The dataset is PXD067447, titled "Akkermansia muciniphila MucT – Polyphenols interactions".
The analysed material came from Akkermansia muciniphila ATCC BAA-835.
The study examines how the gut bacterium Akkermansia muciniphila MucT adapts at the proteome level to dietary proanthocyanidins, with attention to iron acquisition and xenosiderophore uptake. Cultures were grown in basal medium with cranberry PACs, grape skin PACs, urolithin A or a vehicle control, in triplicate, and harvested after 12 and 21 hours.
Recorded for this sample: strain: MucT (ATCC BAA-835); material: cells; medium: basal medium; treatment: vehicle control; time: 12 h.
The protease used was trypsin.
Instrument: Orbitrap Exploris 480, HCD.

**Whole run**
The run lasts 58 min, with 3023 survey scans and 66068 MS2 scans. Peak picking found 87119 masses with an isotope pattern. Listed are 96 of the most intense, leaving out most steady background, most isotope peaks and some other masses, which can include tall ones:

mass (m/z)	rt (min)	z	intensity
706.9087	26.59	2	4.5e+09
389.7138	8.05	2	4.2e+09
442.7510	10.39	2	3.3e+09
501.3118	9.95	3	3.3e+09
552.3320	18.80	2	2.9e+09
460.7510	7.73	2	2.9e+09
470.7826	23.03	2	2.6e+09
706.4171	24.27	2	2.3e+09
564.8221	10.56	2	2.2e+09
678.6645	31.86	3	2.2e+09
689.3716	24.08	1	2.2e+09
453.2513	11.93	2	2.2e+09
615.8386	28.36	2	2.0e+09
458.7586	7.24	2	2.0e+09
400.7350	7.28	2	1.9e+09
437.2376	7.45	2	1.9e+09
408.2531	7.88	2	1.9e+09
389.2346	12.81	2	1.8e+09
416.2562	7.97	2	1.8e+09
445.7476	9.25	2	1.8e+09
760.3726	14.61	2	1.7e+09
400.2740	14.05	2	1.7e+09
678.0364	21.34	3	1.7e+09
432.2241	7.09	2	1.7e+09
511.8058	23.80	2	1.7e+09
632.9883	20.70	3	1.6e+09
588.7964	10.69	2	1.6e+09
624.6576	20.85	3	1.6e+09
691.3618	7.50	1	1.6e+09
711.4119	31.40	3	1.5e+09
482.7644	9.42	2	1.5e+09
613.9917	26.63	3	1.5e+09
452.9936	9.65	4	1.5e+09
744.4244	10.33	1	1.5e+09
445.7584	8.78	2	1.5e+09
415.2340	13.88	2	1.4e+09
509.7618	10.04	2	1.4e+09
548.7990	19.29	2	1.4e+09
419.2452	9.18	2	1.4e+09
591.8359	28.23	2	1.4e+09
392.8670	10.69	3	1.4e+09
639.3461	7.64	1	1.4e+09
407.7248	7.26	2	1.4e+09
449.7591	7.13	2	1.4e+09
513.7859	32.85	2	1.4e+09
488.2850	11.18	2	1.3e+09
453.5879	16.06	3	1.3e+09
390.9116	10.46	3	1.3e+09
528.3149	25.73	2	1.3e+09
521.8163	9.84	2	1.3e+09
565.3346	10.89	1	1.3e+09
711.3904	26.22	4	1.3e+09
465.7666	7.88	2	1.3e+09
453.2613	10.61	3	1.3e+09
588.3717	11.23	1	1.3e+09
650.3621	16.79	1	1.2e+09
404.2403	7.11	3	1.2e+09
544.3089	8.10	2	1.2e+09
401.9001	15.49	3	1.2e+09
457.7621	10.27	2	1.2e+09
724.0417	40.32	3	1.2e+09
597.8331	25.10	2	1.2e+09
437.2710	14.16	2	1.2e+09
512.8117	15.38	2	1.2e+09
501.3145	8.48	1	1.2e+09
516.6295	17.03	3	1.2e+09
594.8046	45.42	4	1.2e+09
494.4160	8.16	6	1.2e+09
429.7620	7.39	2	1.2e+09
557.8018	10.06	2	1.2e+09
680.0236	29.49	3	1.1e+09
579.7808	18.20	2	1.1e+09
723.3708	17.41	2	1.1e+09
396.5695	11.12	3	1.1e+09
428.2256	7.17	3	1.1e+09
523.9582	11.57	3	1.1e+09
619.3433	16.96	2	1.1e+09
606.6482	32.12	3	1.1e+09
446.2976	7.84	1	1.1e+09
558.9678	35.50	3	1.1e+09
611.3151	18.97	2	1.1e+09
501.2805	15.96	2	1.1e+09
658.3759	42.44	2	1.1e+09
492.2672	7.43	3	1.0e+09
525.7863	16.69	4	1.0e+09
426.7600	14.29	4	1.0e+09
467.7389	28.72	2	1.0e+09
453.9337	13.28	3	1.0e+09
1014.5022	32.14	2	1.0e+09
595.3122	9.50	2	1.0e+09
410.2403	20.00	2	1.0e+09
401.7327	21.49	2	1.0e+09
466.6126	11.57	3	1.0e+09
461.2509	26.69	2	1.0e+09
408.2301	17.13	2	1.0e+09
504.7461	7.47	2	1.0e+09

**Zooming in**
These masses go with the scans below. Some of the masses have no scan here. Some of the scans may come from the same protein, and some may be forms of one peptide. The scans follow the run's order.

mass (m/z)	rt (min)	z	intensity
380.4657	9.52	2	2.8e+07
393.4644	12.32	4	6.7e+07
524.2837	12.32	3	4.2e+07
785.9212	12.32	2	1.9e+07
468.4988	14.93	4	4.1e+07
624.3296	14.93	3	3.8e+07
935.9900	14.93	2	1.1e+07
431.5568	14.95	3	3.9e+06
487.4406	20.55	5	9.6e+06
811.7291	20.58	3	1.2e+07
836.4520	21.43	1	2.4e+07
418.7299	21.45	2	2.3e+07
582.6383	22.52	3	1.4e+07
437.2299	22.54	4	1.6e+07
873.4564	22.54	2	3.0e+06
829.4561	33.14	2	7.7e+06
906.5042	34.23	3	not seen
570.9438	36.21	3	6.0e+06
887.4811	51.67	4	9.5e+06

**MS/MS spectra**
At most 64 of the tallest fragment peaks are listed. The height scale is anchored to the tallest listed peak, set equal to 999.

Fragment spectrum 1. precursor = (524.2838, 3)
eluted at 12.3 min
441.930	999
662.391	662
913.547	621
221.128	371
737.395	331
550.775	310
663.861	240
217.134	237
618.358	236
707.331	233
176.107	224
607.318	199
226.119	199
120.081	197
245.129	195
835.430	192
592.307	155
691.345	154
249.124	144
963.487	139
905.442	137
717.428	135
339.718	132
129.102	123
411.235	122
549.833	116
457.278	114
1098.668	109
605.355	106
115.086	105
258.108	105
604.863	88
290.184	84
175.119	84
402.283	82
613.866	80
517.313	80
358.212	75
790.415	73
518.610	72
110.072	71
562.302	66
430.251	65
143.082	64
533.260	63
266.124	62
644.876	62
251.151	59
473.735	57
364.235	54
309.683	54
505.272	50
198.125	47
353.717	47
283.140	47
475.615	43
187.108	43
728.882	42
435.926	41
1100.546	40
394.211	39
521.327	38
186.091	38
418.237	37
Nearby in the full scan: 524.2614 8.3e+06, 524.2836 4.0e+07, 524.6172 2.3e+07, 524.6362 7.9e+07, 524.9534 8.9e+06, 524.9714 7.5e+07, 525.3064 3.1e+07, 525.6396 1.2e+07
Fragment ions:
* 175.119 = y1+
* 418.237 = y4+
* 505.272 = y5+
* 592.307 = y6+
* 707.331 = y7+
* 835.430 = y8+
* 963.487 = y9+
* 1100.546 = y10+
* 550.775 = y10++
* 607.318 = y11++
* 663.861 = y12++
* 737.395 = y13++
* 245.129 = b2+
* 358.212 = b3+
* 473.735 = y9-NH3++
* 728.882 = y13-NH3++
* 217.134 = a2+
* 518.610 = parent-NH3+++
* 364.235 = int ILH
* 110.072 = immonium H
* 120.081 = immonium F
Putative peptide: PFILHQKDSSTAAR
Match confidence: high, 99%
Likely co-fragmented peptide: FTPQGKPVVTDVKR, 3+, precursor 524.64. Ions: b2+ 249.124, y3+ 402.283, y4+ 517.313, y5+ 618.358, y6+ 717.428, y8+ 913.547, y10+ 1098.668

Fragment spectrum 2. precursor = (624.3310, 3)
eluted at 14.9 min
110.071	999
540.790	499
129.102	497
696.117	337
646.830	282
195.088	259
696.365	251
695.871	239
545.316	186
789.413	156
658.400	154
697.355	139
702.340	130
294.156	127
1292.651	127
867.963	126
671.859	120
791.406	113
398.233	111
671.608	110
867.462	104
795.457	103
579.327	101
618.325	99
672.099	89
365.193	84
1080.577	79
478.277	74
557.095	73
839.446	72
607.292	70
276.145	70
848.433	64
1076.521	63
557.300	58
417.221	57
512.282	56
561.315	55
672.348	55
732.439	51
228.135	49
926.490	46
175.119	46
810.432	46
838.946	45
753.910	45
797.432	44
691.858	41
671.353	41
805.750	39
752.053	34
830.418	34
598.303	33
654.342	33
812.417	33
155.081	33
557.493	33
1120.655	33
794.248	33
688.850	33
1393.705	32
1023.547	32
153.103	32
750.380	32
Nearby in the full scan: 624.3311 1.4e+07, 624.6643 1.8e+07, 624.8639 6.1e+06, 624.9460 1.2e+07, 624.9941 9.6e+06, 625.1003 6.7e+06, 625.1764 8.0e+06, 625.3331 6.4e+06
Fragment ions:
* 175.119 = y1+
* 417.221 = y3+
* 545.316 = y4+
* 658.400 = y5+
* 795.457 = y6+
* 398.233 = y6++
* 926.490 = y7+
* 1023.547 = y8+
* 512.282 = y8++
* 1080.577 = y9+
* 540.790 = y9++
* 598.303 = y10++
* 1292.651 = y11+
* 646.830 = y11++
* 1393.705 = y12+
* 697.355 = y12++
* 789.413 = y14++
* 838.946 = y15++
* 867.462 = y16++
* 195.088 = b2+
* 294.156 = b3+
* 365.193 = b4+
* 478.277 = b5+
* 579.327 = b6+
* 791.406 = b8+
* 848.433 = b9+
* 1076.521 = b11+
* 607.292 = b12++
* 688.850 = y12-NH3++
* 276.145 = b3-H2O+
* 561.315 = b6-H2O+
* 830.418 = b9-H2O+
* 618.325 = parent-H2O+++
* 155.081 = int GP
* 228.135 = int GVA
* 110.071 = immonium H
* 839.446 = y15++ isotope
* 867.963 = y16++ isotope
Putative peptide: HGVALTPDGPMHIKNQR
Match confidence: high, 99%

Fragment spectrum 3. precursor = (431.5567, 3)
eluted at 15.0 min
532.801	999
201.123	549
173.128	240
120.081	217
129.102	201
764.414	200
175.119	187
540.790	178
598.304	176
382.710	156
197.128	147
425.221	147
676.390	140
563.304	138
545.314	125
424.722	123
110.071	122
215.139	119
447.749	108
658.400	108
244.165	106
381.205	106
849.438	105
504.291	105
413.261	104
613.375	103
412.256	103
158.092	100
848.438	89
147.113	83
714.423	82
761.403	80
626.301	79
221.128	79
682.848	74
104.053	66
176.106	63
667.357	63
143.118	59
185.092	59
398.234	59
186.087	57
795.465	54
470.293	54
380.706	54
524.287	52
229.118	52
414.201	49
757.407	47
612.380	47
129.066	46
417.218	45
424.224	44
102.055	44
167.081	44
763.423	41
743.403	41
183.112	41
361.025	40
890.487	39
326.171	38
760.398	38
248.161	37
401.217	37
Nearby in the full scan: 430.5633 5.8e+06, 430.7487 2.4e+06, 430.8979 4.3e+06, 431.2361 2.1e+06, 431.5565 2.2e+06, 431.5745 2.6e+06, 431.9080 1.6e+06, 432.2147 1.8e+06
Relative to scan 2, this peptide measures about 578.32 Da lighter. The two peak together, so the shorter may have broken off the longer in the ion source. Recurring here: that scan's y1+, y3+, y4+, y5+, y6+, y6++, y9++ and y10++.
Fragment ions:
* 175.119 = y1+
* 417.218 = y3+
* 545.314 = y4+
* 658.400 = y5+
* 795.465 = y6+
* 398.234 = y6++
* 540.790 = y9++
* 598.304 = y10++
* 158.092 = y1-NH3+
* 185.092 = a2+
* 104.053 = immonium M
* 110.071 = immonium H
Putative peptide: PDGPMHIKNQR
Match confidence: high, 99%

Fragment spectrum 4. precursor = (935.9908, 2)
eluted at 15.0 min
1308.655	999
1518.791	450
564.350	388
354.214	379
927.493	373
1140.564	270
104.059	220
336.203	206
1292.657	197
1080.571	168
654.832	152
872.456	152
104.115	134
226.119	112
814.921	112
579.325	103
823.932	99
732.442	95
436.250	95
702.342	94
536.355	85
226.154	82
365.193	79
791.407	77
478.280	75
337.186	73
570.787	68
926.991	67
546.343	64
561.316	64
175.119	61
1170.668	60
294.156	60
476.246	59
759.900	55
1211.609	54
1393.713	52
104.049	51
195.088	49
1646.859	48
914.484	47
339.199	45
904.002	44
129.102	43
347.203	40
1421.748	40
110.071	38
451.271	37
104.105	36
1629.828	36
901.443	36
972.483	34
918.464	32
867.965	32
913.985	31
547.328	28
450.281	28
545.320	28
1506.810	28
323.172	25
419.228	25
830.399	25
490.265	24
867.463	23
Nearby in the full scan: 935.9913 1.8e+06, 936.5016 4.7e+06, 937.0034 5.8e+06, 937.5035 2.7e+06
The same neutral mass as scan 2, at another charge and at about the same time. The peaks in common include that scan's b6+, b8+, y1+, y4+, y9+, y11+, y12+ and y16++.
Fragment ions:
* 175.119 = y1+
* 545.320 = y4+
* 1080.571 = y9+
* 1292.657 = y11+
* 1393.713 = y12+
* 1506.810 = y13+
* 867.463 = y16++
* 195.088 = b2+
* 294.156 = b3+
* 365.193 = b4+
* 478.280 = b5+
* 579.325 = b6+
* 791.407 = b8+
* 561.316 = b6-H2O+
* 1308.655 = b13-H2O+
* 654.832 = b13-H2O++
* 450.281 = a5+
* 926.991 = parent-H2O++
* 927.493 = parent-NH3++
* 110.071 = immonium H
* 867.965 = y16++ isotope
Putative peptide: HGVALTPDGPMHIKNQR
Match confidence: high, 99%
Likely co-fragmented peptide: KPQPIPAPAAAQPEETAR, 2+, precursor 936.50. Ions: b2+ 226.154, y3+ 347.203, b3+ 354.214, b4+ 451.271, y4+ 476.246, b5+ 564.350, y6+ 702.342, b7+ 732.442, y7+ 830.399, y8+ 901.443, y9+ 972.483, y11+ 1140.564, b12+ 1170.668, y12+ 1211.609, y14+ 1421.748, y15+ 1518.791, y16+ 1646.859

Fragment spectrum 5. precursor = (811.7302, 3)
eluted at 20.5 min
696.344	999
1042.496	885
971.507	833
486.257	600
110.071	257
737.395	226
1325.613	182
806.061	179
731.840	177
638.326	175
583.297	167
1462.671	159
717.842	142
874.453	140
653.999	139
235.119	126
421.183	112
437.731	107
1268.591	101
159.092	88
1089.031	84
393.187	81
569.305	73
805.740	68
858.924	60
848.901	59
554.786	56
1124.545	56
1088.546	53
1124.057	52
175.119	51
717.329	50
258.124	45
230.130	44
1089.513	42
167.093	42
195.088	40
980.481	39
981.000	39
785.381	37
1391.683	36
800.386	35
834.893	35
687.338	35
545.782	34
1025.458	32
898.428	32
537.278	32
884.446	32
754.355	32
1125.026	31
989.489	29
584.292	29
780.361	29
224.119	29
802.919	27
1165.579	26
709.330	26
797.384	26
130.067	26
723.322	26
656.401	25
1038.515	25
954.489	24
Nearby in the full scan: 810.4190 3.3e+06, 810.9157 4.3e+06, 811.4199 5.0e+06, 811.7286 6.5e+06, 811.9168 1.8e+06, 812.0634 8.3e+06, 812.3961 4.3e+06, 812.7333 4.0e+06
Fragment ions:
* 175.119 = y1+
* 537.278 = y4+
* 638.326 = y5+
* 737.395 = y6+
* 874.453 = y7+
* 437.731 = y7++
* 971.507 = y8+
* 486.257 = y8++
* 554.786 = y9++
* 1165.579 = y10+
* 583.297 = y10++
* 1391.683 = y12+
* 696.344 = y12++
* 858.924 = y15++
* 1124.057 = y20++
* 258.124 = b2+
* 717.329 = b6+
* 1042.496 = b9+
* 1268.591 = b11+
* 1325.613 = b12+
* 1462.671 = b13+
* 731.840 = b13++
* 780.361 = b14++
* 848.901 = b15++
* 898.428 = b16++
* 545.782 = y9-H2O++
* 687.338 = y12-H2O++
* 723.322 = b13-NH3++
* 230.130 = a2+
* 167.093 = int GH-CO
* 195.088 = int GH
* 235.119 = int HP
* 421.183 = int PEGH
* 110.071 = immonium H
* 159.092 = immonium W
Putative peptide: WATDSRPIDPEGHPHVTQFSR
Match confidence: high, 99%

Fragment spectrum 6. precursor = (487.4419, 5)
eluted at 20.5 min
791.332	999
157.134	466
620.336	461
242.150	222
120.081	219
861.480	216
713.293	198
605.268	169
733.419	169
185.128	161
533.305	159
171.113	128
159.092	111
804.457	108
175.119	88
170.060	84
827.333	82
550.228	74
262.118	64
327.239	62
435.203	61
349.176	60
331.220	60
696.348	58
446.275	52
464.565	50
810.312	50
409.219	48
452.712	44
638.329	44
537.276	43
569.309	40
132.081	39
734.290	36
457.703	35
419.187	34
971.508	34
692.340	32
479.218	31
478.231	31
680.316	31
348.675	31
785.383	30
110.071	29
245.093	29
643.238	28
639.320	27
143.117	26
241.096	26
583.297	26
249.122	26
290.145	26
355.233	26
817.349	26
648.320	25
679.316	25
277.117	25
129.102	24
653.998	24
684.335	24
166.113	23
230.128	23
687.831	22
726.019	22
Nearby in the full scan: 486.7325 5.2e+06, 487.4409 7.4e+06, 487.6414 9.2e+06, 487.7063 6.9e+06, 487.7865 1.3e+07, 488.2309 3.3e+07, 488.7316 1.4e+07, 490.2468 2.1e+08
The same neutral mass as scan 5, at another charge and at about the same time. The peaks in common include that scan's y1+, y4+, y5+, y8+, y10++ and y12++.
Fragment ions:
* 175.119 = y1+
* 409.219 = y3+
* 537.276 = y4+
* 638.329 = y5+
* 971.508 = y8+
* 583.297 = y10++
* 696.348 = y12++
* 464.565 = y12+++
* 653.998 = y17+++
* 692.340 = y18+++
* 726.019 = y19+++
* 687.831 = y12-NH3++
* 230.128 = a2+
* 110.071 = immonium H
* 120.081 = immonium F
* 159.092 = immonium W
Putative peptide: WATDSRPIDPEGHPHVTQFSR
Match confidence: high, 99%
Likely co-fragmented peptide: LGALSSGLTR, 2+, precursor 487.79. Ions: b2+ 171.113, b3+ 242.150, b4+ 355.233, y4+ 446.275, y5+ 533.305, y6+ 620.336, y7+ 733.419, y8+ 804.457, y9+ 861.480

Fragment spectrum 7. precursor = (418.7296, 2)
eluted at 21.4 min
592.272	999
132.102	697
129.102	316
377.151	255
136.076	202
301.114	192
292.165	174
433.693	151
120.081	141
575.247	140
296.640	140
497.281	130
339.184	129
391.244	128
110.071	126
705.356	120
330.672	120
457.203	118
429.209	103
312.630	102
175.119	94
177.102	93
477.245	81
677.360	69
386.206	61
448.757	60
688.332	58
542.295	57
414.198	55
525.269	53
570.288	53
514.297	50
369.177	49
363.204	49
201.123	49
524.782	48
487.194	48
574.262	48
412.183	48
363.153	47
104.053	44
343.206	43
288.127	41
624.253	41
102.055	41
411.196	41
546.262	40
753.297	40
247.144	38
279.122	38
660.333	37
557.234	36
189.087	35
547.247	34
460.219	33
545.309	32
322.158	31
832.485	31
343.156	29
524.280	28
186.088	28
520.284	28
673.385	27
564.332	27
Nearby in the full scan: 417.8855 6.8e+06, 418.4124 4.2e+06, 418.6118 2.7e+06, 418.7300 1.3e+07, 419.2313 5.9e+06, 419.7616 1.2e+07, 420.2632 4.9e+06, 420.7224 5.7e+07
Fragment ions:
* 132.102 = y1+
* 673.385 = y6+
* 292.165 = b2+
* 363.204 = b3+
* 477.245 = b4+
* 592.272 = b5+
* 296.640 = b5++
* 705.356 = b6+
* 460.219 = b4-NH3+
* 574.262 = b5-H2O+
* 575.247 = b5-NH3+
* 288.127 = b5-NH3++
* 688.332 = b6-NH3+
* 677.360 = a6+
* 186.088 = int AN
* 301.114 = int AND
* 414.198 = int ANDI
* 429.209 = int KAND
* 136.076 = immonium Y
Putative peptide: YKANDIL
Match confidence: high, 99%

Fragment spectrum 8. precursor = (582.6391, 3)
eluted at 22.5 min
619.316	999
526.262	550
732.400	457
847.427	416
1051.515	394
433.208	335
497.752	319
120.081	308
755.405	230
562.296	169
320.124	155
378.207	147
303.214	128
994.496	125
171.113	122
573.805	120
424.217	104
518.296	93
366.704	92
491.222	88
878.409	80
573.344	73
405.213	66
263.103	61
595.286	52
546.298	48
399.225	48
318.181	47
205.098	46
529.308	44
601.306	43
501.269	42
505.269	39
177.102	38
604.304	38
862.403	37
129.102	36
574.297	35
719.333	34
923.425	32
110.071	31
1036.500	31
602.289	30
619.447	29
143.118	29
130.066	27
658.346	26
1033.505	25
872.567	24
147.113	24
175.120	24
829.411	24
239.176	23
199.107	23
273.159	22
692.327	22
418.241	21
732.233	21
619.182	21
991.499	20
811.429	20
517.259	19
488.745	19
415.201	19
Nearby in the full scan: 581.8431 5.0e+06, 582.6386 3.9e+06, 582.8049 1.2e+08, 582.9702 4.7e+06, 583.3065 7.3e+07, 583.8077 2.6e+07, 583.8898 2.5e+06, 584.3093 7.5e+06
Fragment ions:
* 175.120 = y1+
* 529.308 = y4+
* 658.346 = y5+
* 755.405 = y6+
* 378.207 = y6++
* 595.286 = b6+
* 692.327 = b7+
* 878.409 = b8+
* 991.499 = b9+
* 829.411 = y14-NH3++
* 110.071 = immonium H
Putative peptide: AIDHSAPWLPEEKPR
Match confidence: fairly high, 90%
Likely co-fragmented peptide: IGFDLGGSDRK, 2+, precursor 582.81. Ions: y1+ 147.113, b2+ 171.113, y2+ 303.214, b3+ 318.181, y3+ 418.241, b4+ 433.208, y4+ 505.269, y5+ 562.296, y6+ 619.316, y7+ 732.400, y8+ 847.427, y9+ 994.496, y10+ 1051.515

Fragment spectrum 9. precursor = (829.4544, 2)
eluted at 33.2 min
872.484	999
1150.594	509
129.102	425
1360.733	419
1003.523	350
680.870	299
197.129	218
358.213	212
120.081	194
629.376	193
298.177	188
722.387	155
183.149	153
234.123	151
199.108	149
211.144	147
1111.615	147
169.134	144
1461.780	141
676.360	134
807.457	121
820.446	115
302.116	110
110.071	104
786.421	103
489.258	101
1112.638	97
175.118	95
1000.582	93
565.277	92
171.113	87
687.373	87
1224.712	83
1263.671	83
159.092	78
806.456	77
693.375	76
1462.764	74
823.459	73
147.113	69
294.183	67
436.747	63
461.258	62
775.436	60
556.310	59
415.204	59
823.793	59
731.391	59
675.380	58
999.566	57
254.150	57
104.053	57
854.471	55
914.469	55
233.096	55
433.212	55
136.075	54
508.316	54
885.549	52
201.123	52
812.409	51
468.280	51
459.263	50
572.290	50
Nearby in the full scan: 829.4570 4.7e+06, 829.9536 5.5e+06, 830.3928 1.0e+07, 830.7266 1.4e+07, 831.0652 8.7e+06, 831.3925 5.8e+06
Fragment ions:
* 147.113 = y1+
* 676.360 = y7+
* 775.436 = y8+
* 872.484 = y9+
* 436.747 = y9++
* 1003.523 = y10+
* 1150.594 = y11+
* 1263.671 = y12+
* 1360.733 = y13+
* 680.870 = y13++
* 1461.780 = y14+
* 731.391 = y14++
* 197.129 = b2+
* 298.177 = b3+
* 508.316 = b5+
* 786.421 = b7+
* 129.102 = y1-H2O+
* 854.471 = y9-H2O+
* 722.387 = y14-H2O++
* 169.134 = a2+
* 820.446 = parent-H2O++
* 171.113 = int PT-CO
* 183.149 = int PI-CO
* 199.108 = int PT
* 211.144 = int PI
* 254.150 = int PVG
* 358.213 = int PIF
* 459.263 = int TPIF
* 556.310 = int PTPIF
* 104.053 = immonium M
* 120.081 = immonium F
Putative peptide: VPTPIFMPVGTQGSVK
Match confidence: high, 99%

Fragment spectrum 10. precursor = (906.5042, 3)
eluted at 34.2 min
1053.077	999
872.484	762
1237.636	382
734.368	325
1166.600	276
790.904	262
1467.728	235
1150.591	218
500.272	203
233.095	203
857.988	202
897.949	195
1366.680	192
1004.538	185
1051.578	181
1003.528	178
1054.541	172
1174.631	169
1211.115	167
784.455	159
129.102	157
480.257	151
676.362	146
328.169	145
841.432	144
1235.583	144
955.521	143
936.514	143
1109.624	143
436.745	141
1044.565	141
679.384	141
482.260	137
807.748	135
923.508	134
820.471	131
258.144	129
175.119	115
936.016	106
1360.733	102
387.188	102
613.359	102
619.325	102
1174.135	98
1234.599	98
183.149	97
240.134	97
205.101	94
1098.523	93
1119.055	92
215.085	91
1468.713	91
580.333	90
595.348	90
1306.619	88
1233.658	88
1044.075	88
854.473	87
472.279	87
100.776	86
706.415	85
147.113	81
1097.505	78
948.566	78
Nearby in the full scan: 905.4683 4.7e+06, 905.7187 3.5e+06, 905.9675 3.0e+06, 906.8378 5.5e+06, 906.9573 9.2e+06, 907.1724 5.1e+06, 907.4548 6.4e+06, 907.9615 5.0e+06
Relative to scan 9, the neutral mass is about 1059.60 Da heavier. Recurring here: that scan's y1+, y7+, y9+, y9++, y10+, y11+ and y13+.
Fragment ions:
* 147.113 = y1+
* 676.362 = y7+
* 872.484 = y9+
* 436.745 = y9++
* 1003.528 = y10+
* 1150.591 = y11+
* 1360.733 = y13+
* 936.016 = y18++
* 1004.538 = y19++
* 1053.077 = y20++
* 1109.624 = y21++
* 1174.135 = y22++
* 258.144 = b3+
* 500.272 = b5+
* 613.359 = b6+
* 580.333 = b11++
* 679.384 = b13++
* 784.455 = b15++
* 857.988 = b16++
* 923.508 = b17++
* 129.102 = y1-H2O+
* 854.473 = y9-H2O+
* 1044.075 = y20-H2O++
* 1044.565 = y20-NH3++
* 240.134 = b3-H2O+
* 482.260 = b5-H2O+
* 595.348 = b6-H2O+
* 472.279 = a5+
* 328.169 = int MPV
* 387.188 = int GSLE
* 936.514 = y18++ isotope
* 1174.631 = y22++ isotope
Putative peptide: LGSLELPHGRVPTPIFMPVGTQGSVK
Match confidence: high, 99%
Likely co-fragmented peptide: MTITEADCKNLIAYAR, 2+, precursor 906.96. Ions: y1+ 175.119, b2+ 233.095, y4+ 480.257, y7+ 820.471, y8+ 948.566, y9+ 1051.578, y10+ 1166.600, y11+ 1237.636, y12+ 1366.680, y13+ 1467.728

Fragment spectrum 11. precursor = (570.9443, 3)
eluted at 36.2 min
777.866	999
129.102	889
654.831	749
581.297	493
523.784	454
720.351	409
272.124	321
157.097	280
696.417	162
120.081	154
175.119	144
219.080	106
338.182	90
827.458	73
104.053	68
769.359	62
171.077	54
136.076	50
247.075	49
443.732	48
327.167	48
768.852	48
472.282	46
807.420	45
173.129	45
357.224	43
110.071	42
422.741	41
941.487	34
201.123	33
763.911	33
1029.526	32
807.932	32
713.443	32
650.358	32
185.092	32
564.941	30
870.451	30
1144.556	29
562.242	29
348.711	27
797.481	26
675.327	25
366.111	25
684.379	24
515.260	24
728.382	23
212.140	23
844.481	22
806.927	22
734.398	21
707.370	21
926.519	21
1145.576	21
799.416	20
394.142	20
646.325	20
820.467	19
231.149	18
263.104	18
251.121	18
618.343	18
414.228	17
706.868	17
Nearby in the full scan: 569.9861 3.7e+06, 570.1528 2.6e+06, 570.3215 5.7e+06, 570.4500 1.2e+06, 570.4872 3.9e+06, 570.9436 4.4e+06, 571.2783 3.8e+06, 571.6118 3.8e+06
Fragment ions:
* 175.119 = y1+
* 713.443 = y6+
* 357.224 = y6++
* 844.481 = y7+
* 422.741 = y7++
* 472.282 = y8++
* 523.784 = y9++
* 581.297 = y10++
* 654.831 = y11++
* 720.351 = y12++
* 777.866 = y13++
* 157.097 = b2+
* 272.124 = b3+
* 768.852 = b14++
* 696.417 = y6-NH3+
* 348.711 = y6-NH3++
* 827.458 = y7-NH3+
* 414.228 = y7-NH3++
* 926.519 = y8-NH3+
* 1029.526 = y9-NH3+
* 1144.556 = y10-NH3+
* 769.359 = y13-NH3++
* 129.102 = a2+
* 564.941 = parent-H2O+++
* 219.080 = int DM-CO
* 247.075 = int DM
* 263.104 = int FD
* 366.111 = int FDC
* 394.142 = int DMF
* 104.053 = immonium M
* 120.081 = immonium F
Putative peptide: GVDMFDCVMPTRLAR
Match confidence: high, 99%

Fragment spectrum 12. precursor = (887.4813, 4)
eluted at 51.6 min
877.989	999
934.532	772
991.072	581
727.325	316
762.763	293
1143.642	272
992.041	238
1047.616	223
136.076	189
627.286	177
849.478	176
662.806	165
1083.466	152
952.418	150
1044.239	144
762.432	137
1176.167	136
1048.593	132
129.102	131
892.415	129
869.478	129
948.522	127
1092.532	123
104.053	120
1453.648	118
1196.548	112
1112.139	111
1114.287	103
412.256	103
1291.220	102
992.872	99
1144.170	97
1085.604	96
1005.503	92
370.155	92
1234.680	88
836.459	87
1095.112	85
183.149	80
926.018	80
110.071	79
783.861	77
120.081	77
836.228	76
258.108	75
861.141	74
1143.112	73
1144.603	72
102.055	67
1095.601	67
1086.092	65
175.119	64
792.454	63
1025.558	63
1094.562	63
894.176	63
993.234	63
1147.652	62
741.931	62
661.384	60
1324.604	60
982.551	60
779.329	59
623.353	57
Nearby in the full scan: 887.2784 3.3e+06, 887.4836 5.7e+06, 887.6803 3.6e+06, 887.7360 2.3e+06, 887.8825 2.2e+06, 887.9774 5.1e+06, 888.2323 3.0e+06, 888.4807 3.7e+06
Fragment ions:
* 175.119 = y1+
* 741.931 = y13++
* 792.454 = y14++
* 849.478 = y15++
* 877.989 = y16++
* 934.532 = y17++
* 623.353 = y17+++
* 991.072 = y18++
* 1047.616 = y19++
* 1112.139 = y20++
* 1147.652 = y21++
* 1176.167 = y22++
* 370.155 = b3+
* 952.418 = b8+
* 1083.466 = b9+
* 1196.548 = b10+
* 627.286 = b11++
* 1324.604 = b12+
* 662.806 = b12++
* 1453.648 = b13+
* 727.325 = b13++
* 783.861 = b14++
* 869.478 = y16-NH3++
* 926.018 = y17-NH3++
* 982.551 = y18-NH3++
* 258.108 = int GAE
* 102.055 = immonium E
* 104.053 = immonium M
* 110.071 = immonium H
* 136.076 = immonium Y
Putative peptide: TMHPQDLEMLGAEIILGNTYHLSLRPGSALIR
Match confidence: fairly high, 90%

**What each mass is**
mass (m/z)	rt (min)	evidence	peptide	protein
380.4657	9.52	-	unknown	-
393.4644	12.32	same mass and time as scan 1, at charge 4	PFILHQKDSSTAAR	tgt
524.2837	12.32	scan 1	PFILHQKDSSTAAR	tgt
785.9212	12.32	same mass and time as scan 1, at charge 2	PFILHQKDSSTAAR	tgt
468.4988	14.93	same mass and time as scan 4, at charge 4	HGVALTPDGPMHIKNQR	tgt
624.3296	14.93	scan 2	HGVALTPDGPMHIKNQR	tgt
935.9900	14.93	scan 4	HGVALTPDGPMHIKNQR	tgt
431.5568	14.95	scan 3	PDGPMHIKNQR	tgt
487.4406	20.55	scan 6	WATDSRPIDPEGHPHVTQFSR	tgt
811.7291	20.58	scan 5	WATDSRPIDPEGHPHVTQFSR	tgt
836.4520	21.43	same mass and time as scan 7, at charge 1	YKANDIL	tgt
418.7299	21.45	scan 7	YKANDIL	tgt
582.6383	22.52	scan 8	AIDHSAPWLPEEKPR	tgt
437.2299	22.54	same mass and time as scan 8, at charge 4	AIDHSAPWLPEEKPR	tgt
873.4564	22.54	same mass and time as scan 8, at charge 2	AIDHSAPWLPEEKPR	tgt
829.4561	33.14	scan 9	VPTPIFMPVGTQGSVK	tgt
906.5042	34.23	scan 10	LGSLELPHGRVPTPIFMPVGTQGSVK	tgt
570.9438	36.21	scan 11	GVDMFDCVMPTRLAR	tgt
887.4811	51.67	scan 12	TMHPQDLEMLGAEIILGNTYHLSLRPGSALIR	tgt

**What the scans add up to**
- Scans 1, 2, 3, 4, 5, 6, 7, 8, 9, 10, 11 and 12: 10 peptides of Queuine tRNA-ribosyltransferase (tgt, B2UMR2). These scans cover residues 2-73, 234-248, 266-318 and 371-377 of its 377 residues.